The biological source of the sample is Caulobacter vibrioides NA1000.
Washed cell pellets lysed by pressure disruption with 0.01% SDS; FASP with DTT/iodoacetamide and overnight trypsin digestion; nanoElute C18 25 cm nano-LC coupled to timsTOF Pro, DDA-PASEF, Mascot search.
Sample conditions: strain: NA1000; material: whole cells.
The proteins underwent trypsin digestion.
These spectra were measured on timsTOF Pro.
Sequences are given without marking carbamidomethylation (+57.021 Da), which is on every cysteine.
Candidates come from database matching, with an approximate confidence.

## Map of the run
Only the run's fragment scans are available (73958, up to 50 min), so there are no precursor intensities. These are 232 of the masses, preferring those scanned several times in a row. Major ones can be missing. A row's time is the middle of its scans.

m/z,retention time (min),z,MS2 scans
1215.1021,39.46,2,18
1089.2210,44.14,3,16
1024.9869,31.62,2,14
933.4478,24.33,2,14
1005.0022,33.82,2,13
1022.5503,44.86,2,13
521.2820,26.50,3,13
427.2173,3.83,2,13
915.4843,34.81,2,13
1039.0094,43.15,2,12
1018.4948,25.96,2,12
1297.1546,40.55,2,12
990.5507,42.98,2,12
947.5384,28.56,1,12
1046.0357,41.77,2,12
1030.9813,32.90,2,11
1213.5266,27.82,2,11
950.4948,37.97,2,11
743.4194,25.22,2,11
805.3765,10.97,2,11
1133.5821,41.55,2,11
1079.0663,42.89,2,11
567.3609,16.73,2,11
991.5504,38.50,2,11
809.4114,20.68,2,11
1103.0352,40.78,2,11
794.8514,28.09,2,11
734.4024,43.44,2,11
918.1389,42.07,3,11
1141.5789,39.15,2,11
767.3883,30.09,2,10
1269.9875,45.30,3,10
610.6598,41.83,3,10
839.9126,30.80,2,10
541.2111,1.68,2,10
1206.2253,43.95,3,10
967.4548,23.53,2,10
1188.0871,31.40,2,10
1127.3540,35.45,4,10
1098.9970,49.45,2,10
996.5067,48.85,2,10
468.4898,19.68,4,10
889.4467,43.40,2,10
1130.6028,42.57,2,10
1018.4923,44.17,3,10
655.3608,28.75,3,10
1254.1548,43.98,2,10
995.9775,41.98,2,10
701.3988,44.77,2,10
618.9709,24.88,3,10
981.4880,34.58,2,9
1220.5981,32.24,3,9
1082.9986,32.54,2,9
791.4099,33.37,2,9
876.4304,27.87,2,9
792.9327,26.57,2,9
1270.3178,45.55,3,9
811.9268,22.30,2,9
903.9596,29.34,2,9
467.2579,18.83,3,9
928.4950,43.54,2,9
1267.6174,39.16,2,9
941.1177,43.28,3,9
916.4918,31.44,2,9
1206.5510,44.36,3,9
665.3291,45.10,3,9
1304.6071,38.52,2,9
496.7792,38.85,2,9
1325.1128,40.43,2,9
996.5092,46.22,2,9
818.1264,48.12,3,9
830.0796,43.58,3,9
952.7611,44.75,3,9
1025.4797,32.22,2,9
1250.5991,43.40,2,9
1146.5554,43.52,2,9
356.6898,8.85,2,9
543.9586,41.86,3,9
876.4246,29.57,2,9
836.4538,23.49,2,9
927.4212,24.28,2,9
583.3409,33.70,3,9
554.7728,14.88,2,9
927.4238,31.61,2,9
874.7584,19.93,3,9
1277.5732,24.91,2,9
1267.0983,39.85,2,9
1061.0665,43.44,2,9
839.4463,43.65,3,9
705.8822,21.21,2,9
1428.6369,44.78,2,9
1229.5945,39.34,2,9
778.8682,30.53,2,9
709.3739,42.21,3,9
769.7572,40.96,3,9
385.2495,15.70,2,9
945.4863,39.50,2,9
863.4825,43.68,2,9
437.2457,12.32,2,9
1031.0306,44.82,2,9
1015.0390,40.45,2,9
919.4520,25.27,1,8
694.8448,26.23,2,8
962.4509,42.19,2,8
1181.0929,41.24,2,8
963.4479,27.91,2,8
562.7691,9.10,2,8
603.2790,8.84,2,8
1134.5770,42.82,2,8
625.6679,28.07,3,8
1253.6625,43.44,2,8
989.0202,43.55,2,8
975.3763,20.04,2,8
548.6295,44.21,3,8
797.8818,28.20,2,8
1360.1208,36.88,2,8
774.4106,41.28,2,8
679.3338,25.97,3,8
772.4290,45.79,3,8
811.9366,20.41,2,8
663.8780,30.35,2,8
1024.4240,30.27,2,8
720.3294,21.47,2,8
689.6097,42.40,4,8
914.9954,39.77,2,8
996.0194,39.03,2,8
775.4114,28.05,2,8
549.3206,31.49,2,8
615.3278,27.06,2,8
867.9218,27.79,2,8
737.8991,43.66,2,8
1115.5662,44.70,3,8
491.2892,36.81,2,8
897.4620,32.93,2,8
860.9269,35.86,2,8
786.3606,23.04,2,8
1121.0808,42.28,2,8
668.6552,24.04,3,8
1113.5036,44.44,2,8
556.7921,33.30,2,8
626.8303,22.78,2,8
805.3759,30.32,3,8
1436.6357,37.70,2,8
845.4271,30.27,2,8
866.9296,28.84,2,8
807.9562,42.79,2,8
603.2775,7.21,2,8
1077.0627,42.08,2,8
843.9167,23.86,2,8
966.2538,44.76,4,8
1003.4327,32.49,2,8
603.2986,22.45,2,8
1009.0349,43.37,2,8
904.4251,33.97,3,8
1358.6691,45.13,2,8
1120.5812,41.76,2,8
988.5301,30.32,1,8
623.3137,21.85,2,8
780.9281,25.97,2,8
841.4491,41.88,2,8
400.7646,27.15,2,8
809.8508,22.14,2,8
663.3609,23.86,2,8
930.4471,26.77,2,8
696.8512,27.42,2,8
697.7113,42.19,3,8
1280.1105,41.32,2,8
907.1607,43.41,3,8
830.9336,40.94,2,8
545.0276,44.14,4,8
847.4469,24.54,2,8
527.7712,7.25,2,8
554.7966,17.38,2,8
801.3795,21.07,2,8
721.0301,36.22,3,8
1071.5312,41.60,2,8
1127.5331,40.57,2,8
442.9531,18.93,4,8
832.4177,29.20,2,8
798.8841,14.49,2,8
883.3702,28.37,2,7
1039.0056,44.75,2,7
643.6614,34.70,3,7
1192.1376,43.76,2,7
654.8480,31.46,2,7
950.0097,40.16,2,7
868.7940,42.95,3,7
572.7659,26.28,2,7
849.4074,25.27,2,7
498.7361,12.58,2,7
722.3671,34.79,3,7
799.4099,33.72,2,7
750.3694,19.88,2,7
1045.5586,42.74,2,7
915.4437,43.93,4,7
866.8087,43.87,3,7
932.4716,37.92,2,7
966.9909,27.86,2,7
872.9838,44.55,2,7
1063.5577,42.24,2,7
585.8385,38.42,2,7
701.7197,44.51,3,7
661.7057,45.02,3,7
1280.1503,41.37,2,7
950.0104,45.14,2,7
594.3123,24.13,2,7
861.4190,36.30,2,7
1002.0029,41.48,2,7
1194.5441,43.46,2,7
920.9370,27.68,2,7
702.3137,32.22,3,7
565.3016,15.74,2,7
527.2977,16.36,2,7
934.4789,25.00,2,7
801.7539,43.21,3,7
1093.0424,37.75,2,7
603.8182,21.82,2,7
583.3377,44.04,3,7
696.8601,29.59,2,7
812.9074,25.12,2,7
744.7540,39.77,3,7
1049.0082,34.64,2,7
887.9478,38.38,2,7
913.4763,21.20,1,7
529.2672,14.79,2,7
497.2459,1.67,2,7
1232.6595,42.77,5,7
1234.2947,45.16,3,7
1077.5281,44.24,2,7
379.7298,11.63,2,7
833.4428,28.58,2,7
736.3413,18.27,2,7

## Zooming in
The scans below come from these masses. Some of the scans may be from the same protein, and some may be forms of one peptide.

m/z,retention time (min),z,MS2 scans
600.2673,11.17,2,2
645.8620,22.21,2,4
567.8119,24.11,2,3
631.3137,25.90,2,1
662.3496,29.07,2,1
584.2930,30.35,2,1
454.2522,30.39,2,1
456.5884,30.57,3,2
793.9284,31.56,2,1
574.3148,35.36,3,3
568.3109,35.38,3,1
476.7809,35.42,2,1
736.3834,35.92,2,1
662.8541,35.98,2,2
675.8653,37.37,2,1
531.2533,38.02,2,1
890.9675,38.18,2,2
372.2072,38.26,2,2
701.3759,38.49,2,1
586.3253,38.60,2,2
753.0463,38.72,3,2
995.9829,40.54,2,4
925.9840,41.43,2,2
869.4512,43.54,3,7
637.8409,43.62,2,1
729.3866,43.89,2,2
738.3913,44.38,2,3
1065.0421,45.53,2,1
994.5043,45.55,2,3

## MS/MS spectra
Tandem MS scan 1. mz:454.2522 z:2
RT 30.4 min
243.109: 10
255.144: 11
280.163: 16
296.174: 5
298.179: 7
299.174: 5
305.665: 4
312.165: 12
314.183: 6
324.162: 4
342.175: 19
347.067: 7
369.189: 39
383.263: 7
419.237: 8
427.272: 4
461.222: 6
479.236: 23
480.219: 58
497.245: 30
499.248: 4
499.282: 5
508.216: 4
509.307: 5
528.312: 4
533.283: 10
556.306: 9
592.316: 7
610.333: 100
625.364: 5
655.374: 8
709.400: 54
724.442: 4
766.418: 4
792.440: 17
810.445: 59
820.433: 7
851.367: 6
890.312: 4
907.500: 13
Rank 1: PTVIQGGVH (confident)
Source protein: Phosphoribosylaminoimidazole-succinocarboxamide synthase 1 (purC1, Q9A5F9)
Peak identities:
| m/z | ion |
|---|---|
| 243.11 | int QGG |
| 255.14 | y2 |
| 280.16 | b3-H2O |
| 298.18 | b3 |
| 305.67 | y6^2 |
| 312.17 | y3 |
| 342.18 | int QGGV |
| 369.19 | y4 |
| 480.22 | y5-NH3 |
| 497.25 | y5 |
| 610.33 | y6 |
| 709.40 | y7 |
| 792.44 | y8-H2O |
| 810.45 | y8 |
| 907.50 | prec |

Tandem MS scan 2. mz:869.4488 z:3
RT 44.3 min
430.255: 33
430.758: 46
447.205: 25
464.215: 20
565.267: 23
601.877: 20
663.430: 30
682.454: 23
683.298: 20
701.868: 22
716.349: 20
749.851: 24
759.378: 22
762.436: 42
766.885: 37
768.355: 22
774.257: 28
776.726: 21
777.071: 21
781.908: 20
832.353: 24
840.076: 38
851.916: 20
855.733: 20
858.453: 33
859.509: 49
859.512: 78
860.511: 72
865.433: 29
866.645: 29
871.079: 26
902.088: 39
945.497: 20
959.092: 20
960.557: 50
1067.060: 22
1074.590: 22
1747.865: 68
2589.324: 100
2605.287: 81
Rank 1: FLSQPFHVAEQFTNTPGAFVQLK (tentative)
Source protein: ATP synthase subunit beta (atpD, Q9A2V9), if the peptide is right
Peak identities:
| m/z | ion |
|---|---|
| 430.26 | y8^2 |
| 464.22 | int FTNT |
| 716.35 | b12^2 |
| 762.44 | y7 |
| 766.89 | b13^2 |
| 781.91 | y14-NH3^2 |
| 859.51 | y8 |
| 865.43 | b15-H2O^2 |
| 960.56 | y9 |
| 1074.59 | y10 |
| 1747.87 | b15 |

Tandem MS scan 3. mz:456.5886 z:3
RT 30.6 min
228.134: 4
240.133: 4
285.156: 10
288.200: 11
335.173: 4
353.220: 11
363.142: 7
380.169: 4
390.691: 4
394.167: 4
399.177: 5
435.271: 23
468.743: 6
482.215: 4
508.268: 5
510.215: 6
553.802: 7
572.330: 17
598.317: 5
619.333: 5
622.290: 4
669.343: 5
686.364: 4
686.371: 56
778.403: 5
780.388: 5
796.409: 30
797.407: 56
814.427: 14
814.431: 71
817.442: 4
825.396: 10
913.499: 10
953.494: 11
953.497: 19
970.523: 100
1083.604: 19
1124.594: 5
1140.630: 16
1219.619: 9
Rank 1: LNGIGVQNHFIR (confident)
Source protein: Phosphoribosylaminoimidazole-succinocarboxamide synthase 1 (purC1, Q9A5F9)
Peak identities:
| m/z | ion |
|---|---|
| 228.13 | b2 |
| 285.16 | b3 |
| 288.20 | y2 |
| 335.17 | y5-NH3^2 |
| 380.17 | int QNH |
| 399.18 | int NHF |
| 435.27 | y3 |
| 572.33 | y4 |
| 669.34 | y5-NH3 |
| 686.37 | y5 |
| 797.41 | y6-NH3 |
| 814.43 | y6 |
| 913.50 | y7 |
| 953.49 | y8-NH3 |
| 970.52 | y8 |
| 1083.60 | y9 |
| 1140.63 | y10 |

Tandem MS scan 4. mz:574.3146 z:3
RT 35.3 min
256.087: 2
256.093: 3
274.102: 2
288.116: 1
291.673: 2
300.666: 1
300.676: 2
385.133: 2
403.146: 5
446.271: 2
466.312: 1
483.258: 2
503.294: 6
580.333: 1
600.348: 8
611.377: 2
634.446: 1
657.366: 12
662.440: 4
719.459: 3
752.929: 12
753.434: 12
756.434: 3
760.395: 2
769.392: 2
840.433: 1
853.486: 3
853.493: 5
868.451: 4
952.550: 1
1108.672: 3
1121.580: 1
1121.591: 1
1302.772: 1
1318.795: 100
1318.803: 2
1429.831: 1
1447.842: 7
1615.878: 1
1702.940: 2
Rank 1: DTGEPIRVPVGPGTLGR (confident)
Source protein: ATP synthase subunit beta (atpD, Q9A2V9)
Peak identities:
| m/z | ion |
|---|---|
| 256.09 | b3-H2O |
| 274.10 | b3 |
| 288.12 | int TGE |
| 291.67 | y6-H2O^2 |
| 300.68 | y6^2 |
| 385.13 | b4-H2O |
| 403.15 | b4 |
| 446.27 | y4 |
| 466.31 | int PIRV |
| 483.26 | b9^2 |
| 503.29 | y5 |
| 600.35 | y6 |
| 611.38 | y12^2 |
| 657.37 | y7 |
| 752.93 | y15^2 |
| 753.43 | y15^2 iso1 |
| 756.43 | y8 |
| 769.39 | b7 |
| 853.49 | y9 |
| 868.45 | b8 |
| 952.55 | y10 |
| 1108.67 | y11 |
| 1121.59 | b11 |
| 1318.80 | y13 |
| 1429.83 | y14-H2O |
| 1447.84 | y14 |

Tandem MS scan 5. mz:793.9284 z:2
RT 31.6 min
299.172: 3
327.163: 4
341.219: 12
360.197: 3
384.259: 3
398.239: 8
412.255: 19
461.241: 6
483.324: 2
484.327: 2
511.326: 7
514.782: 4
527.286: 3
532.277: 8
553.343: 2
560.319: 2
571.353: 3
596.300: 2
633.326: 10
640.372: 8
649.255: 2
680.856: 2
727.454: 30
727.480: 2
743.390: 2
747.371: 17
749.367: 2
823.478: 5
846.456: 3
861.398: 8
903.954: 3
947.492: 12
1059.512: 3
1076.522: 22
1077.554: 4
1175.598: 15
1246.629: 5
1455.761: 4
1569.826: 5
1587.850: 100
Rank 1: ILNAVETVNTATGQR (confident)
Source protein: ATP synthase subunit beta (atpD, Q9A2V9)
Peak identities:
| m/z | ion |
|---|---|
| 299.17 | int LNA |
| 341.22 | b3 |
| 360.20 | y3 |
| 384.26 | a4 |
| 398.24 | int LNAV |
| 412.26 | b4 |
| 461.24 | y4 |
| 511.33 | b5 |
| 532.28 | y5 |
| 633.33 | y6 |
| 640.37 | b6 |
| 680.86 | y13^2 |
| 747.37 | y7 |
| 846.46 | y8 |
| 947.49 | y9 |
| 1059.51 | y10-NH3 |
| 1076.52 | y10 |
| 1175.60 | y11 |
| 1246.63 | y12 |
| 1455.76 | y14-H2O |

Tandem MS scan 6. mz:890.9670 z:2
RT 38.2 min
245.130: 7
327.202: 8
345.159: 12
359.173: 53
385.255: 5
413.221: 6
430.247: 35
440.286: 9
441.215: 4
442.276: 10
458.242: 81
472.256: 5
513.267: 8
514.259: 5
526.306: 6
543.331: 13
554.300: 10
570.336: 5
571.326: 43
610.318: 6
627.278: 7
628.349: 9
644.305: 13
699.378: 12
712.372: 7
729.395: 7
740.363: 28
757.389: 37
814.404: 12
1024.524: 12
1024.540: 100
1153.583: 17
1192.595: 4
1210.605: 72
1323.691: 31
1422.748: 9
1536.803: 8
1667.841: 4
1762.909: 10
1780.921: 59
Rank 1: IMNVIGEPIDEQGPIR (confident)
Source protein: ATP synthase subunit beta (atpD, Q9A2V9)
Peak identities:
| m/z | ion |
|---|---|
| 245.13 | b2 |
| 327.20 | int NVI |
| 345.16 | int MNV |
| 359.17 | b3 |
| 385.26 | y3 |
| 430.25 | a4 |
| 441.22 | b4-NH3 |
| 442.28 | y4 |
| 458.24 | b4 |
| 543.33 | a5 |
| 554.30 | b5-NH3 |
| 570.34 | y5 |
| 571.33 | b5 |
| 628.35 | b6 |
| 699.38 | y6 |
| 729.40 | a7 |
| 740.36 | b7-NH3 |
| 757.39 | b7 |
| 814.40 | y7 |
| 1024.54 | y9 |
| 1153.58 | y10 |
| 1192.60 | y11-H2O |
| 1210.61 | y11 |
| 1323.69 | y12 |
| 1422.75 | y13 |
| 1536.80 | y14 |
| 1667.84 | y15 |
| 1780.92 | prec |

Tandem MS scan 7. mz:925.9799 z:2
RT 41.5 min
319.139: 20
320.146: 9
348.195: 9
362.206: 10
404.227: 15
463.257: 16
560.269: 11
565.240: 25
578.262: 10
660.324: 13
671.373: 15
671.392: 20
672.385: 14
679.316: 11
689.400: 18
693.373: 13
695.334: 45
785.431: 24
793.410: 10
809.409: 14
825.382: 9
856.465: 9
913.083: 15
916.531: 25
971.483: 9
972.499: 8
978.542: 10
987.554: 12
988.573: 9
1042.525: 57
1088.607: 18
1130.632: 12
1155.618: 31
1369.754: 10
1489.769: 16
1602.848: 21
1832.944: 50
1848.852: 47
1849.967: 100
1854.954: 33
Rank 1: NGFYTLIADANPAVQTR (fairly confident)
Source protein: TonB-dependent maltose outer membrane transporter malA (malA, A0A0H3C8W8)
Peak identities:
| m/z | ion |
|---|---|
| 319.14 | b3 |
| 404.23 | y3 |
| 565.24 | b5-H2O |
| 671.39 | y6 |
| 679.32 | b6-NH3 |
| 785.43 | y7 |
| 809.41 | b7 |
| 856.47 | y8 |
| 971.48 | y9 |
| 1042.53 | y10 |
| 1155.62 | y11 |
| 1369.75 | y13 |

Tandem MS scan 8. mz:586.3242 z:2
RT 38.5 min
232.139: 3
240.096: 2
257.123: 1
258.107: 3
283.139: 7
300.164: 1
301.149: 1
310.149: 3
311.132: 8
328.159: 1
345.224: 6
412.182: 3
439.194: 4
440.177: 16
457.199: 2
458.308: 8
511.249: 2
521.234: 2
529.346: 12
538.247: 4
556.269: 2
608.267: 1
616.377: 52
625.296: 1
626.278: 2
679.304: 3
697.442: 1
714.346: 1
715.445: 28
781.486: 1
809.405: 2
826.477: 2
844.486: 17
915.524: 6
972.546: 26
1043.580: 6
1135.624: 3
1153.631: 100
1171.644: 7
Rank 1: QAGAEVSALLGR (confident)
Source protein: ATP synthase subunit beta (atpD, Q9A2V9)
Peak identities:
| m/z | ion |
|---|---|
| 232.14 | y2 |
| 240.10 | b3-NH3 |
| 257.12 | b3 |
| 258.11 | int GAE |
| 300.16 | a4 |
| 310.15 | b4-H2O |
| 311.13 | b4-NH3 |
| 328.16 | b4 |
| 345.22 | y3 |
| 439.19 | b5-H2O |
| 440.18 | b5-NH3 |
| 457.20 | b5 |
| 458.31 | y4 |
| 529.35 | y5 |
| 556.27 | b6 |
| 616.38 | y6 |
| 625.30 | b7-H2O |
| 626.28 | b7-NH3 |
| 697.44 | y7-H2O |
| 714.35 | b8 |
| 715.45 | y7 |
| 809.41 | b9-H2O |
| 826.48 | y8-H2O |
| 844.49 | y8 |
| 915.52 | y9 |
| 972.55 | y10 |
| 1043.58 | y11 |
| 1171.64 | prec |

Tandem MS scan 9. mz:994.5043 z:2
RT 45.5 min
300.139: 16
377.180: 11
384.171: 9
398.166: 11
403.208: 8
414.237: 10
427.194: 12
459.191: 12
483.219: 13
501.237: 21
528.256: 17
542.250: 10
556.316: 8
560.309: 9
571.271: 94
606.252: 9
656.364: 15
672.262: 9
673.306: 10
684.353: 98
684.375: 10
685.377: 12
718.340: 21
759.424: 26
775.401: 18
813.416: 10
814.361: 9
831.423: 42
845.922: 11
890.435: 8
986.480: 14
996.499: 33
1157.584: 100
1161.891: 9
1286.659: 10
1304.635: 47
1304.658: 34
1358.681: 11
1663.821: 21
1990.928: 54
Rank 1: DIAAQ(deam)AIFPAVDPLDSTSR (leaning)
Source protein: ATP synthase subunit beta (atpD, Q9A2V9), if the peptide is right
Peak identities:
| m/z | ion |
|---|---|
| 571.27 | b6 |
| 656.36 | a7 |
| 684.35 | b7 |
| 775.40 | y7 |
| 813.42 | b8-H2O |
| 831.42 | b8 |
| 890.44 | y8 |
| 1157.58 | y11 |
| 1286.66 | y12-H2O |
| 1304.66 | y12 |

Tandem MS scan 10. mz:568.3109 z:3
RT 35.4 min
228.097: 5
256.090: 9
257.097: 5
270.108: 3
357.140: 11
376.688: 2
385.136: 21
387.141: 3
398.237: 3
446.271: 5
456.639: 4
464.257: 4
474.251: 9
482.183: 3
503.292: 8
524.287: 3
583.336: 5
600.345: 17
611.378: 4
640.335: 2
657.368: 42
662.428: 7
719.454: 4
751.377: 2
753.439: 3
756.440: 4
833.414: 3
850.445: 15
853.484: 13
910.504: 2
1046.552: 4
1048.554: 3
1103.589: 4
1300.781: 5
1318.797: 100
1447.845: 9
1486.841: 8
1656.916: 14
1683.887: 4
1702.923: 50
Rank 1: DT(-h2o)GEPIRVPVGPGTLGR (tentative) or D(-h2o)TGEPIRVPVGPGTLGR (doubtful) or DTGE(-h2o)PIRVPVGPGTLGR (doubtful)
These differ only in where the modification sits.
Source protein: ATP synthase subunit beta (atpD, Q9A2V9)
Peak identities for the first candidate:
| m/z | ion |
|---|---|
| 228.10 | a3 |
| 256.09 | b3 |
| 270.11 | int T(-h2o)GE |
| 357.14 | a4 |
| 385.14 | b4 |
| 446.27 | y4 |
| 474.25 | b9^2 |
| 482.18 | b5 |
| 503.29 | y5 |
| 600.35 | y6 |
| 611.38 | y12^2 |
| 640.34 | y7-NH3 |
| 657.37 | y7 |
| 751.38 | b7 |
| 756.44 | y8 |
| 833.41 | b8-NH3 |
| 850.45 | b8 |
| 853.48 | y9 |
| 1046.55 | b10 |
| 1103.59 | b11 |
| 1300.78 | y13-H2O |
| 1318.80 | y13 |
| 1447.85 | y14 |
| 1486.84 | y15-H2O |
| 1702.92 | prec |

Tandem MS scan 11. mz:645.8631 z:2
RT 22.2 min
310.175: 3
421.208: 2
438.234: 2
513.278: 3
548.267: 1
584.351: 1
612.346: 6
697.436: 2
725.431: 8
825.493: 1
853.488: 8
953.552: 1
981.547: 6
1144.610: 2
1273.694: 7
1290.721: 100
Rank 1: RVQEVLQQYK (confident)
Source protein: ATP synthase subunit beta (atpD, Q9A2V9)
Peak identities:
| m/z | ion |
|---|---|
| 310.18 | y2 |
| 421.21 | y3-NH3 |
| 438.23 | y3 |
| 513.28 | b4 |
| 584.35 | a5 |
| 612.35 | b5 |
| 697.44 | a6 |
| 725.43 | b6 |
| 825.49 | a7 |
| 853.49 | b7 |
| 953.55 | a8 |
| 981.55 | b8 |
| 1144.61 | b9 |
| 1290.72 | prec |

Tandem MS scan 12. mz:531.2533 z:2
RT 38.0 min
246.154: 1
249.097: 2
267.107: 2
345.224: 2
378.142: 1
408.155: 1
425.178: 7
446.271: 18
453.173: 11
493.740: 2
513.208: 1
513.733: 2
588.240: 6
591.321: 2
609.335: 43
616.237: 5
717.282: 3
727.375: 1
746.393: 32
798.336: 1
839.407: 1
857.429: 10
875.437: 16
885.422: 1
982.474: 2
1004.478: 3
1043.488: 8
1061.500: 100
Rank 1: GEEHYTVAR (confident)
Source protein: ATP synthase subunit beta (atpD, Q9A2V9)
Peak identities:
| m/z | ion |
|---|---|
| 246.15 | y2 |
| 249.10 | int EH-H2O |
| 267.11 | int EH |
| 345.22 | y3 |
| 425.18 | a4 |
| 446.27 | y4 |
| 453.17 | b4 |
| 493.74 | y8-H2O^2 |
| 588.24 | a5 |
| 591.32 | y5-H2O |
| 609.34 | y5 |
| 616.24 | b5 |
| 717.28 | b6 |
| 746.39 | y6 |
| 798.34 | b7-H2O |
| 857.43 | y7-H2O |
| 875.44 | y7 |
| 1004.48 | y8 |
| 1061.50 | prec |

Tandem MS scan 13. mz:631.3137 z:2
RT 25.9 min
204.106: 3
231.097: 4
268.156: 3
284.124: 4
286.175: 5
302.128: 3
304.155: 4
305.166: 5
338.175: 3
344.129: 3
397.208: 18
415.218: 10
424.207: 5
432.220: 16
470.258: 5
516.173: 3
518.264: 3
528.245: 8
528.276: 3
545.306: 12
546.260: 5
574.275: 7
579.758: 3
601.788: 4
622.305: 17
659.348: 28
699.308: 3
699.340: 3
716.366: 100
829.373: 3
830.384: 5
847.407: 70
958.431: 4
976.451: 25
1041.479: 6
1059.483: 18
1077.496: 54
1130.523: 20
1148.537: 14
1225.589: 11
Rank 1: LATEMGNLQER (confident)
Source protein: ATP synthase subunit beta (atpD, Q9A2V9)
Peak identities:
| m/z | ion |
|---|---|
| 231.10 | int TE |
| 286.18 | b3 |
| 397.21 | b4-H2O |
| 415.22 | b4 |
| 424.21 | y7^2 |
| 432.22 | y3 |
| 518.26 | a5 |
| 528.25 | b5-H2O |
| 528.28 | y4-NH3 |
| 545.31 | y4 |
| 546.26 | b5 |
| 622.31 | prec-H2O^2 |
| 659.35 | y5 |
| 699.31 | b7-H2O |
| 699.34 | y6-NH3 |
| 716.37 | y6 |
| 830.38 | y7-NH3 |
| 847.41 | y7 |
| 958.43 | y8-H2O |
| 976.45 | y8 |
| 1059.48 | y9-H2O |
| 1077.50 | y9 |
| 1130.52 | y10-H2O |
| 1148.54 | y10 |

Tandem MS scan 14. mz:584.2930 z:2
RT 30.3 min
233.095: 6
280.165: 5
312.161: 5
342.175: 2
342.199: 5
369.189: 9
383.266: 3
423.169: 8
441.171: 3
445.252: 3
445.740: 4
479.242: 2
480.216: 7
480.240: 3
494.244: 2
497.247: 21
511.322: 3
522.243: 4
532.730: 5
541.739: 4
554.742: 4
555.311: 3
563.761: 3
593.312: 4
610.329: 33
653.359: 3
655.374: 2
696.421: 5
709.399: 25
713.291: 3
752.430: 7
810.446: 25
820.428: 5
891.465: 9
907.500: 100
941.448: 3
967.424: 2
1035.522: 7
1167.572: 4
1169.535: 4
Against scan 1, the neutral mass is about 260.08 Da heavier. Recurring here: that scan's y4, y5, y6, y7 and y8.
Rank 1: EMPTVIQGGVH (confident)
Source protein: Phosphoribosylaminoimidazole-succinocarboxamide synthase 1 (purC1, Q9A5F9)
Peak identities:
| m/z | ion |
|---|---|
| 233.10 | a2 |
| 342.18 | int QGGV |
| 369.19 | y4 |
| 445.25 | y9-H2O^2 |
| 445.74 | y9-NH3^2 |
| 480.22 | y5-NH3 |
| 497.25 | y5 |
| 610.33 | y6 |
| 709.40 | y7 |
| 810.45 | y8 |
| 907.50 | y9 |

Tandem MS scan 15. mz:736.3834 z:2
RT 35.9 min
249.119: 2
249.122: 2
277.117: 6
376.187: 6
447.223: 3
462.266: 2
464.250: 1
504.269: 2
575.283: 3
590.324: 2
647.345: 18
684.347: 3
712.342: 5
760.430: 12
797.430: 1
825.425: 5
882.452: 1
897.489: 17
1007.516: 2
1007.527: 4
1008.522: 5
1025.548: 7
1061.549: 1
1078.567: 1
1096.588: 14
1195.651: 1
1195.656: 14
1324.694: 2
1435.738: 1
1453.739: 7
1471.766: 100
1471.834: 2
Rank 1: FEVAQHLGQSTVR (confident)
Source protein: ATP synthase subunit beta (atpD, Q9A2V9)
Peak identities:
| m/z | ion |
|---|---|
| 249.12 | a2 |
| 277.12 | b2 |
| 376.19 | b3 |
| 447.22 | b4 |
| 462.27 | y4 |
| 504.27 | y9-H2O^2 |
| 575.28 | b5 |
| 590.32 | y5 |
| 647.35 | y6 |
| 684.35 | a6 |
| 712.34 | b6 |
| 760.43 | y7 |
| 797.43 | a7 |
| 825.43 | b7 |
| 882.45 | b8 |
| 897.49 | y8 |
| 1007.53 | y9-H2O |
| 1008.52 | y9-NH3 |
| 1025.55 | y9 |
| 1078.57 | y10-H2O |
| 1096.59 | y10 |
| 1195.66 | y11 |
| 1324.69 | y12 |
| 1471.77 | prec |

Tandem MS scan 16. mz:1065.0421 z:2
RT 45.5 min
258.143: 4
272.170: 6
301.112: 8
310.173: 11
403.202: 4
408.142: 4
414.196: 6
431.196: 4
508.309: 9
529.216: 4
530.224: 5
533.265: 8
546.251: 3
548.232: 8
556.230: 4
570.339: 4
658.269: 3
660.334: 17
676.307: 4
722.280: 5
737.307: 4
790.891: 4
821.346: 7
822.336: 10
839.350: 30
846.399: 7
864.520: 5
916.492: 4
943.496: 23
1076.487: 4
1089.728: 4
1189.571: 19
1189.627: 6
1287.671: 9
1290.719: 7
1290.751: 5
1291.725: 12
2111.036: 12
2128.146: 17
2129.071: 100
Rank 1: GVEFDQYPSEILSGVVVYK (fairly confident)
Source protein: TonB-dependent maltose outer membrane transporter malA (malA, A0A0H3C8W8)
Peak identities:
| m/z | ion |
|---|---|
| 258.14 | a3 |
| 310.17 | y2 |
| 508.31 | y4 |
| 530.22 | b5-H2O |
| 548.23 | b5 |
| 821.35 | b7-H2O |
| 839.35 | b7 |
| 1290.72 | y12 |
| 2129.07 | prec |

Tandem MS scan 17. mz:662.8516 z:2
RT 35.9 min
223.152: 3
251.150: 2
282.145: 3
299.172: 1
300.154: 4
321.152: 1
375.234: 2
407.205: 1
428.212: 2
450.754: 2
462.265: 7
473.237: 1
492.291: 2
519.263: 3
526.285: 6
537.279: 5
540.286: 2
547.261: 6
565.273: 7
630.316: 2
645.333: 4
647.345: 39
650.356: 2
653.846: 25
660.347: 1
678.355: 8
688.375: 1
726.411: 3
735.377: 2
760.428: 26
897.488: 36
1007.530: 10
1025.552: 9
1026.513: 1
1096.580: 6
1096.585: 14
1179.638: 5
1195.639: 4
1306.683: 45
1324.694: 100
Against scan 15, this peptide measures about 147.06 Da lighter. Shared peaks include that scan's y4, y6, y7, y8, y9, y10 and y11. Shifted by that mass: that scan's b4 to 300.15 (b3 here), b5 to 428.21 (b4 here), b6 to 565.27 (b5 here), b7 to 678.36 (b6 here), b8 to 735.38 (b7 here).
Rank 1: EVAQHLGQSTVR (confident)
Source protein: ATP synthase subunit beta (atpD, Q9A2V9)
Peak identities:
| m/z | ion |
|---|---|
| 251.15 | int HL |
| 282.15 | b3-H2O |
| 299.17 | int VAQ |
| 300.15 | b3 |
| 375.23 | y3 |
| 428.21 | b4 |
| 462.27 | y4 |
| 537.28 | a5 |
| 540.29 | y10-NH3^2 |
| 547.26 | b5-H2O |
| 565.27 | b5 |
| 630.32 | y6-NH3 |
| 647.35 | y6 |
| 650.36 | a6 |
| 653.85 | prec-H2O^2 |
| 660.35 | b6-H2O |
| 678.36 | b6 |
| 735.38 | b7 |
| 760.43 | y7 |
| 897.49 | y8 |
| 1007.53 | y9-H2O |
| 1025.55 | y9 |
| 1096.59 | y10 |
| 1195.64 | y11 |
| 1324.69 | prec |

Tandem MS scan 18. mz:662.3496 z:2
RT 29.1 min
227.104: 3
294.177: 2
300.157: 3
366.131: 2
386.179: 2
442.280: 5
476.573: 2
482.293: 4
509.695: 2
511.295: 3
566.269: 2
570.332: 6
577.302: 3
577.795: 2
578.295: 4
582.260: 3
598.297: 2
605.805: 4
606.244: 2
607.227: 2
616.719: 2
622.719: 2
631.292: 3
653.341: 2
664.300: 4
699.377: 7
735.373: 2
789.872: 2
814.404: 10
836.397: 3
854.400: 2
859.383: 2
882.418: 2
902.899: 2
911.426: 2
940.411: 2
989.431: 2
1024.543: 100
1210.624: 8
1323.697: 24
Relative to scan 6, the neutral mass is about 457.23 Da lighter. The peaks in common include that scan's y4, y5, y6, y7, y9 and y11. Shifted by that mass: that scan's b7 to 300.16 (b3 here).
Rank 1: IGEPIDEQGPIR (confident)
Source protein: ATP synthase subunit beta (atpD, Q9A2V9)
Peak identities:
| m/z | ion |
|---|---|
| 227.10 | int EP |
| 300.16 | b3 |
| 442.28 | y4 |
| 570.33 | y5 |
| 577.30 | y10^2 |
| 605.81 | y11^2 |
| 653.34 | prec-H2O^2 |
| 699.38 | y6 |
| 814.40 | y7 |
| 882.42 | b8 |
| 1024.54 | y9 |
| 1210.62 | y11 |
| 1323.70 | prec |

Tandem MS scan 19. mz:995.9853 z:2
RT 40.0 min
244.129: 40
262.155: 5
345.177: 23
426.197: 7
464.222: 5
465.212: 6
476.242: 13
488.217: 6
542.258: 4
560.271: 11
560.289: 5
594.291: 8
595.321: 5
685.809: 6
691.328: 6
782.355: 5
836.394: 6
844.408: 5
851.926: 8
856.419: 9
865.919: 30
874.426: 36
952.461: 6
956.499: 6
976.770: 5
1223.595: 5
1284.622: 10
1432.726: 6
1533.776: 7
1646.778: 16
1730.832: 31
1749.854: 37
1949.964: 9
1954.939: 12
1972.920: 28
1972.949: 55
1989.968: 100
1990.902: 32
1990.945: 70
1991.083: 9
Rank 1: FLSQPFHVAEQFTNTPGA (fairly confident)
Source protein: ATP synthase subunit beta (atpD, Q9A2V9)
Peak identities:
| m/z | ion |
|---|---|
| 244.13 | y3 |
| 345.18 | y4 |
| 476.24 | b4 |
| 542.26 | y6-H2O |
| 560.27 | y6 |
| 865.92 | y16^2 |
| 874.43 | b15^2 |
| 956.50 | b8 |
| 1284.62 | b11 |
| 1646.78 | b14 |
| 1730.83 | y16 |

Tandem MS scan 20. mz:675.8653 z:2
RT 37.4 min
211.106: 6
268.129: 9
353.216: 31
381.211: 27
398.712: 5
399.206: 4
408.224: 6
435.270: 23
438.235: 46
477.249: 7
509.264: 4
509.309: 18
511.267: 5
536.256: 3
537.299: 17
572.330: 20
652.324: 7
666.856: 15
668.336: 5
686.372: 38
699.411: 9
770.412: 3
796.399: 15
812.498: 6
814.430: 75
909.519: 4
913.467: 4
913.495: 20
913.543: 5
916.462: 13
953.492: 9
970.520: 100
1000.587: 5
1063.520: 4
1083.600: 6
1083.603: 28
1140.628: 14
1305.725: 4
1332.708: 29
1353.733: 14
Compared with scan 3, this peptide measures about 17.03 Da lighter. Shared peaks include that scan's y3, y4, y5, y6, y7, y8, y9 and y10. Moved by the same mass: scan 3's b2 to 211.11, b3 to 268.13.
Rank 1: LN(-nh3)GIGVQNHFIR (leaning)
Source protein: Phosphoribosylaminoimidazole-succinocarboxamide synthase 1 (purC1, Q9A5F9), if the peptide is right
Peak identities:
| m/z | ion |
|---|---|
| 211.11 | b2 |
| 268.13 | b3 |
| 353.22 | a4 |
| 381.21 | b4 |
| 399.21 | y6-NH3^2 |
| 435.27 | y3 |
| 438.24 | b5 |
| 477.25 | y8-NH3^2 |
| 509.31 | a6 |
| 537.30 | b6 |
| 572.33 | y4 |
| 666.86 | prec-H2O^2 |
| 686.37 | y5 |
| 814.43 | y6 |
| 913.50 | y7 |
| 916.46 | b9 |
| 953.49 | y8-NH3 |
| 970.52 | y8 |
| 1063.52 | b10 |
| 1083.60 | y9 |
| 1140.63 | y10 |

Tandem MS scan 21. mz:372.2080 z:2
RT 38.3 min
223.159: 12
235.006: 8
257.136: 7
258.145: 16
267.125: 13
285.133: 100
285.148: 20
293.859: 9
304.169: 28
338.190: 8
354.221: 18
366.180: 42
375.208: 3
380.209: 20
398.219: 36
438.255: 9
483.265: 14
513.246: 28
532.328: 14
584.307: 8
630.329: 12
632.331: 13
Rank 1: unknown

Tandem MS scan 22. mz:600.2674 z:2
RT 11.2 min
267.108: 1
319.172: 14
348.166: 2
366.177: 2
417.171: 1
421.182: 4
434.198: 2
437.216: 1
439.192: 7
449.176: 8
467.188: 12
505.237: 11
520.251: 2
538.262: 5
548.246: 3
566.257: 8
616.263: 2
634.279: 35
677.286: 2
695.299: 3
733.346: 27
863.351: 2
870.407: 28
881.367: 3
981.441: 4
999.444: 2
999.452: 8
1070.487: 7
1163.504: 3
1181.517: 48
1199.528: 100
Rank 1: EAEHVEADSGR (confident)
Peak identities:
| m/z | ion |
|---|---|
| 267.11 | int EH |
| 319.17 | y3 |
| 348.17 | int EHV-H2O |
| 366.18 | int EHV |
| 417.17 | y4-NH3 |
| 434.20 | y4 |
| 437.22 | int AEHV |
| 439.19 | a4 |
| 449.18 | b4-H2O |
| 467.19 | b4 |
| 505.24 | y5 |
| 538.26 | a5 |
| 548.25 | b5-H2O |
| 566.26 | b5 |
| 616.26 | y6-H2O |
| 634.28 | y6 |
| 677.29 | b6-H2O |
| 695.30 | b6 |
| 733.35 | y7 |
| 863.35 | b8-H2O |
| 870.41 | y8 |
| 881.37 | b8 |
| 981.44 | y9-H2O |
| 999.45 | y9 |
| 1070.49 | y10 |
| 1199.53 | prec |

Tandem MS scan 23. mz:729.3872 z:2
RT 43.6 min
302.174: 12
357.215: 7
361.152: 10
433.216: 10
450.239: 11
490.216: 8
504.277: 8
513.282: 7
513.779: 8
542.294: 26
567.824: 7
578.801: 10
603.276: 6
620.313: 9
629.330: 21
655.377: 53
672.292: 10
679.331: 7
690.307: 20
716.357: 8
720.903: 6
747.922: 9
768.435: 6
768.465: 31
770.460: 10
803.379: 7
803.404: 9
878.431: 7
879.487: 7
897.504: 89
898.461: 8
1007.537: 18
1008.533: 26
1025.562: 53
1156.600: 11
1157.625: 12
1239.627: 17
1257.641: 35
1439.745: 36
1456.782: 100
Rank 1: TVTMQELINN(-nh3)IAK (doubtful) or TVTMQELIN(-nh3)NIAK (doubtful)
These differ only in where the modification sits.
Source protein: ATP synthase subunit beta (atpD, Q9A2V9), if the peptide is right
Peak identities for the first candidate:
| m/z | ion |
|---|---|
| 302.17 | b3 |
| 361.15 | int TMQ |
| 433.22 | b4 |
| 504.28 | y9-H2O^2 |
| 513.28 | y9^2 |
| 513.78 | y9^2 iso1 |
| 542.29 | y5 |
| 578.80 | y10^2 |
| 620.31 | y11-H2O^2 |
| 629.33 | y11^2 |
| 655.38 | y6 |
| 672.29 | b6-H2O |
| 690.31 | b6 |
| 768.47 | y7 |
| 803.40 | b7 |
| 879.49 | y8-H2O |
| 897.50 | y8 |
| 898.46 | b8-H2O |
| 1007.54 | y9-H2O |
| 1008.53 | y9-NH3 |
| 1025.56 | y9 |
| 1156.60 | y10 |
| 1239.63 | y11-H2O |
| 1257.64 | y11 |

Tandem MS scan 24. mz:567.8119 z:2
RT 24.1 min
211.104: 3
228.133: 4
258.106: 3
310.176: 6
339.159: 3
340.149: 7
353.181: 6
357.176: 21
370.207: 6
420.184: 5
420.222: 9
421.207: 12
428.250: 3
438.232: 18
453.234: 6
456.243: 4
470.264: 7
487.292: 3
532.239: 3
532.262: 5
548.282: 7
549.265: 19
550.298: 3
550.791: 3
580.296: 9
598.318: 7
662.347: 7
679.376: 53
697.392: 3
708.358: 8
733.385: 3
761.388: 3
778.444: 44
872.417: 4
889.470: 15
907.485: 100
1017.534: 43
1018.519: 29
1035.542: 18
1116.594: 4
Compared with scan 11, the neutral mass is about 156.10 Da lighter. Recurring here: scan 11's y2 and y3. Shifted by that mass: scan 11's b4 to 357.18 (b3 here), b5 to 456.24 (b4 here), b7 to 697.39 (b6 here).
Rank 1: VQEVLQQYK (confident)
Source protein: ATP synthase subunit beta (atpD, Q9A2V9)
Peak identities:
| m/z | ion |
|---|---|
| 211.10 | b2-NH3 |
| 228.13 | b2 |
| 258.11 | int QE |
| 310.18 | y2 |
| 340.15 | b3-NH3 |
| 357.18 | b3 |
| 370.21 | int LQQ |
| 420.18 | int QQY |
| 420.22 | y3-H2O |
| 421.21 | y3-NH3 |
| 428.25 | a4 |
| 438.23 | y3 |
| 456.24 | b4 |
| 548.28 | y4-H2O |
| 549.27 | y4-NH3 |
| 662.35 | y5-NH3 |
| 679.38 | y5 |
| 697.39 | b6 |
| 778.44 | y6 |
| 889.47 | y7-H2O |
| 907.49 | y7 |
| 1017.53 | y8-H2O |
| 1018.52 | y8-NH3 |
| 1035.54 | y8 |

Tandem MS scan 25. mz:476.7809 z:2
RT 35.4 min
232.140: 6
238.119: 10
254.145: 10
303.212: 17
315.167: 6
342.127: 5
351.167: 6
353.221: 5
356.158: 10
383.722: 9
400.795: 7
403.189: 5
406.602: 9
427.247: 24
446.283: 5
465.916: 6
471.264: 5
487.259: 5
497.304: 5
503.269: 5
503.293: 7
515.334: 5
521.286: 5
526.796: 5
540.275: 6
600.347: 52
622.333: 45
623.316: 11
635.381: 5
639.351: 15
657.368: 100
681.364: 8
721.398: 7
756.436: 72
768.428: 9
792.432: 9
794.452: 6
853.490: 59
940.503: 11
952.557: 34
Relative to scan 4, this peptide measures about 768.37 Da lighter. The peaks in common include that scan's y5, y6, y7, y8 and y9. Moved by the same mass: that scan's b11 to 353.22 (b4 here).
Rank 1: VPVGPGTLGR (confident)
Source protein: ATP synthase subunit beta (atpD, Q9A2V9)
Peak identities:
| m/z | ion |
|---|---|
| 232.14 | y2 |
| 353.22 | b4 |
| 427.25 | y9^2 |
| 503.29 | y5 |
| 600.35 | y6 |
| 639.35 | y7-H2O |
| 657.37 | y7 |
| 756.44 | y8 |
| 853.49 | y9 |
| 952.56 | prec |

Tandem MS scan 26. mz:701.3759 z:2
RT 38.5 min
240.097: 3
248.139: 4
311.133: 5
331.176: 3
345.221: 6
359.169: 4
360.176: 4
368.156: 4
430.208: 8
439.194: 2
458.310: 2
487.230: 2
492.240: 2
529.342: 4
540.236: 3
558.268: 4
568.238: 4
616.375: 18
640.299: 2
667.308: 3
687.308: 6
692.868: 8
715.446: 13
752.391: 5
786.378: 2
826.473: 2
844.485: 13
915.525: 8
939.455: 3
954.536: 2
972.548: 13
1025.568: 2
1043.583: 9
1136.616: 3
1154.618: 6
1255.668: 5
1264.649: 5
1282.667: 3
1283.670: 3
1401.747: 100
Compared with scan 8, the neutral mass is about 230.10 Da heavier. The peaks in common include scan 8's y4, y5, y6, y7, y8, y9, y10 and y11. Moved by the same mass: scan 8's b3 to 487.23 (b5 here), b4 to 558.27 (b6 here), b5 to 687.31 (b7 here), b6 to 786.38 (b8 here).
Rank 1: FT(-h2o)QAGAEVSALLGR (fairly confident)
Source protein: ATP synthase subunit beta (atpD, Q9A2V9)
Peak identities:
| m/z | ion |
|---|---|
| 331.18 | a3 |
| 345.22 | y3 |
| 359.17 | b3 |
| 430.21 | b4 |
| 458.31 | y4 |
| 487.23 | b5 |
| 529.34 | y5 |
| 558.27 | b6 |
| 616.38 | y6 |
| 687.31 | b7 |
| 692.87 | prec-NH3^2 |
| 715.45 | y7 |
| 786.38 | b8 |
| 826.47 | y8-H2O |
| 844.49 | y8 |
| 915.53 | y9 |
| 954.54 | y10-H2O |
| 972.55 | y10 |
| 1025.57 | y11-H2O |
| 1043.58 | y11 |
| 1154.62 | y12-NH3 |
| 1401.75 | prec |

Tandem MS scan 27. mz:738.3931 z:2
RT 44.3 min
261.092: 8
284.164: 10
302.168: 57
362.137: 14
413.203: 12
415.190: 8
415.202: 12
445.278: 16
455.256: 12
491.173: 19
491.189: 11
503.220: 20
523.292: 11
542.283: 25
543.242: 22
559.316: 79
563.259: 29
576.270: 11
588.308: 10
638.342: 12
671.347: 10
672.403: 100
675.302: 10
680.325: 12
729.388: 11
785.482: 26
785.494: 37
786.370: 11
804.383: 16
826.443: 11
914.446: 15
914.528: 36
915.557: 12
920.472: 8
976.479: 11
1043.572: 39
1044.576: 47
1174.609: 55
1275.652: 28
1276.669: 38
Rank 1: TVTMQ(deam)ELINNIAK (confident)
Source protein: ATP synthase subunit beta (atpD, Q9A2V9)
Peak identities:
| m/z | ion |
|---|---|
| 284.16 | b3-H2O |
| 302.17 | b3 |
| 362.14 | int TMQ(deam) |
| 415.20 | b4-H2O |
| 445.28 | y4 |
| 503.22 | int MQ(deam)EL |
| 542.28 | y5-NH3 |
| 559.32 | y5 |
| 638.34 | y11^2 |
| 672.40 | y6 |
| 729.39 | prec-H2O^2 |
| 785.49 | y7 |
| 786.37 | b7-H2O |
| 804.38 | b7 |
| 914.53 | y8 |
| 1043.57 | y9 |
| 1044.58 | y9 iso1 |
| 1174.61 | y10 |
| 1275.65 | y11 |

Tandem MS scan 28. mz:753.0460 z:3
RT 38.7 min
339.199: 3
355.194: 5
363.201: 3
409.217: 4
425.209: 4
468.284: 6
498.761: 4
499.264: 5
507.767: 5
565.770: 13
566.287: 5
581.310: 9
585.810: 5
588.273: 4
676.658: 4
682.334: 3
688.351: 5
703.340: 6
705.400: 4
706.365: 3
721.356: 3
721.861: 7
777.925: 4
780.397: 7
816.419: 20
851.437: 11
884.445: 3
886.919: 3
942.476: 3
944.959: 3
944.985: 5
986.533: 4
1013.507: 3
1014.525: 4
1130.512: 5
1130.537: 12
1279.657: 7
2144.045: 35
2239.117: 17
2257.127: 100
Rank 1: IPSAVGYQPTLAT(-h2o)EMGNLQER (doubtful) or IPSAVGYQPTLATEMGNLQE(-h2o)R (doubtful) or IPSAVGYQPTLATE(-h2o)MGNLQER (doubtful)
These differ only in where the modification sits.
Source protein: ATP synthase subunit beta (atpD, Q9A2V9), if the peptide is right
Peak identities for the first candidate:
| m/z | ion |
|---|---|
| 468.28 | b5 |
| 565.77 | y10^2 |
| 721.36 | y13^2 |
| 816.42 | b8 |
| 886.92 | y16-NH3^2 |
| 944.96 | y17^2 |
| 986.53 | a10 |
| 1014.53 | b10 |
| 1130.54 | y10 |
| 2144.05 | y20 |
| 2257.13 | prec |

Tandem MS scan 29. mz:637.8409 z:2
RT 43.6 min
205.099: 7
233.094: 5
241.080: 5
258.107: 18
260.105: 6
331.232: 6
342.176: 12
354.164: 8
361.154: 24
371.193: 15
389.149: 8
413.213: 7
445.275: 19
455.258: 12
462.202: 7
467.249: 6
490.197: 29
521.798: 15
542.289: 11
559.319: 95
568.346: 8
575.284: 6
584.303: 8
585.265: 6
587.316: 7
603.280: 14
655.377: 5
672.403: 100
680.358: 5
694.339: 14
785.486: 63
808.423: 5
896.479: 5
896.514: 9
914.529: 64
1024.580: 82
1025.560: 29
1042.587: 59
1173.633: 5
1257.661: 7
Against scan 27, the neutral mass is about 201.10 Da lighter. The peaks in common include that scan's y4, y5, y6, y7 and y8. Moved by the same mass: that scan's b7 to 603.28 (b5 here).
Rank 1: TMQELINNIAK (confident)
Source protein: ATP synthase subunit beta (atpD, Q9A2V9)
Peak identities:
| m/z | ion |
|---|---|
| 205.10 | a2 |
| 233.09 | b2 |
| 258.11 | int QE |
| 260.11 | int MQ |
| 331.23 | y3 |
| 342.18 | int INN |
| 361.15 | b3 |
| 371.19 | int QEL |
| 389.15 | int MQE |
| 413.21 | int NNIA |
| 445.28 | y4 |
| 455.26 | int LINN |
| 462.20 | a4 |
| 490.20 | b4 |
| 521.80 | y9^2 |
| 542.29 | y5-NH3 |
| 559.32 | y5 |
| 575.28 | a5 |
| 585.27 | b5-H2O |
| 587.32 | y10^2 |
| 603.28 | b5 |
| 655.38 | y6-NH3 |
| 672.40 | y6 |
| 785.49 | y7 |
| 896.51 | y8-H2O |
| 914.53 | y8 |
| 1024.58 | y9-H2O |
| 1025.56 | y9-NH3 |
| 1042.59 | y9 |
| 1173.63 | y10 |

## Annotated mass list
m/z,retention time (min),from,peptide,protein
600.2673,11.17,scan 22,EAEHVEADSGR,-
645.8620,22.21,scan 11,RVQEVLQQYK,atpD
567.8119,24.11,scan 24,VQEVLQQYK,atpD
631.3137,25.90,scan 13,LATEMGNLQER,atpD
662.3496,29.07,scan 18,IGEPIDEQGPIR,atpD
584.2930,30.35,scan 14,EMPTVIQGGVH,purC1
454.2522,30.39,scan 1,PTVIQGGVH,purC1
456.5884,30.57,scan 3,LNGIGVQNHFIR,purC1
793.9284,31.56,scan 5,ILNAVETVNTATGQR,atpD
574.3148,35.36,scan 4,DTGEPIRVPVGPGTLGR,atpD
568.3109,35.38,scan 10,DT(-h2o)GEPIRVPVGPGTLGR (site uncertain),atpD
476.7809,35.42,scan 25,VPVGPGTLGR,atpD
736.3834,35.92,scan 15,FEVAQHLGQSTVR,atpD
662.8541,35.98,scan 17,EVAQHLGQSTVR,atpD
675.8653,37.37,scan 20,LN(-nh3)GIGVQNHFIR (uncertain),"purC1, if the peptide is right"
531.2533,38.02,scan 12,GEEHYTVAR,atpD
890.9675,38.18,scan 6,IMNVIGEPIDEQGPIR,atpD
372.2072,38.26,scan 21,unknown,-
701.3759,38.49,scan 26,FT(-h2o)QAGAEVSALLGR,atpD
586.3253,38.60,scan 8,QAGAEVSALLGR,atpD
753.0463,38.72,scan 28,IPSAVGYQPTLAT(-h2o)EMGNLQER (only a guess),"atpD, if the peptide is right"
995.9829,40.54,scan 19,FLSQPFHVAEQFTNTPGA,atpD
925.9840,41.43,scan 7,NGFYTLIADANPAVQTR,malA
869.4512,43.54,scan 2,FLSQPFHVAEQFTNTPGAFVQLK (uncertain),"atpD, if the peptide is right"
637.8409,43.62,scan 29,TMQELINNIAK,atpD
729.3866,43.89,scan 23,TVTMQELINN(-nh3)IAK (only a guess),"atpD, if the peptide is right"
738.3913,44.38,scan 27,TVTMQ(deam)ELINNIAK,atpD
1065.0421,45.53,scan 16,GVEFDQYPSEILSGVVVYK,malA
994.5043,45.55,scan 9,DIAAQ(deam)AIFPAVDPLDSTSR (uncertain),"atpD, if the peptide is right"

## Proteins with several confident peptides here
- Scans 1, 3 and 14: 3 peptides of Phosphoribosylaminoimidazole-succinocarboxamide synthase 1 (purC1, Q9A5F9). These scans cover residues 62-73 and 242-252 of its 252 residues. Scan 20 may belong here too.
- Scans 4, 5, 6, 8, 10, 11, 12, 13, 15, 17, 18, 19, 24, 25, 26, 27 and 29: 16 peptides of ATP synthase subunit beta (atpD, Q9A2V9). These scans cover residues 86-100, 103-115, 133-165, 219-231, 323-336, 347-357, 426-444 and 475-492 of its 539 residues. Scans 2, 9, 23 and 28 may belong here too.
- Scans 7 and 16: 2 peptides of TonB-dependent maltose outer membrane transporter malA (malA, A0A0H3C8W8). These scans cover residues 135-153 and 540-556 of its 921 residues.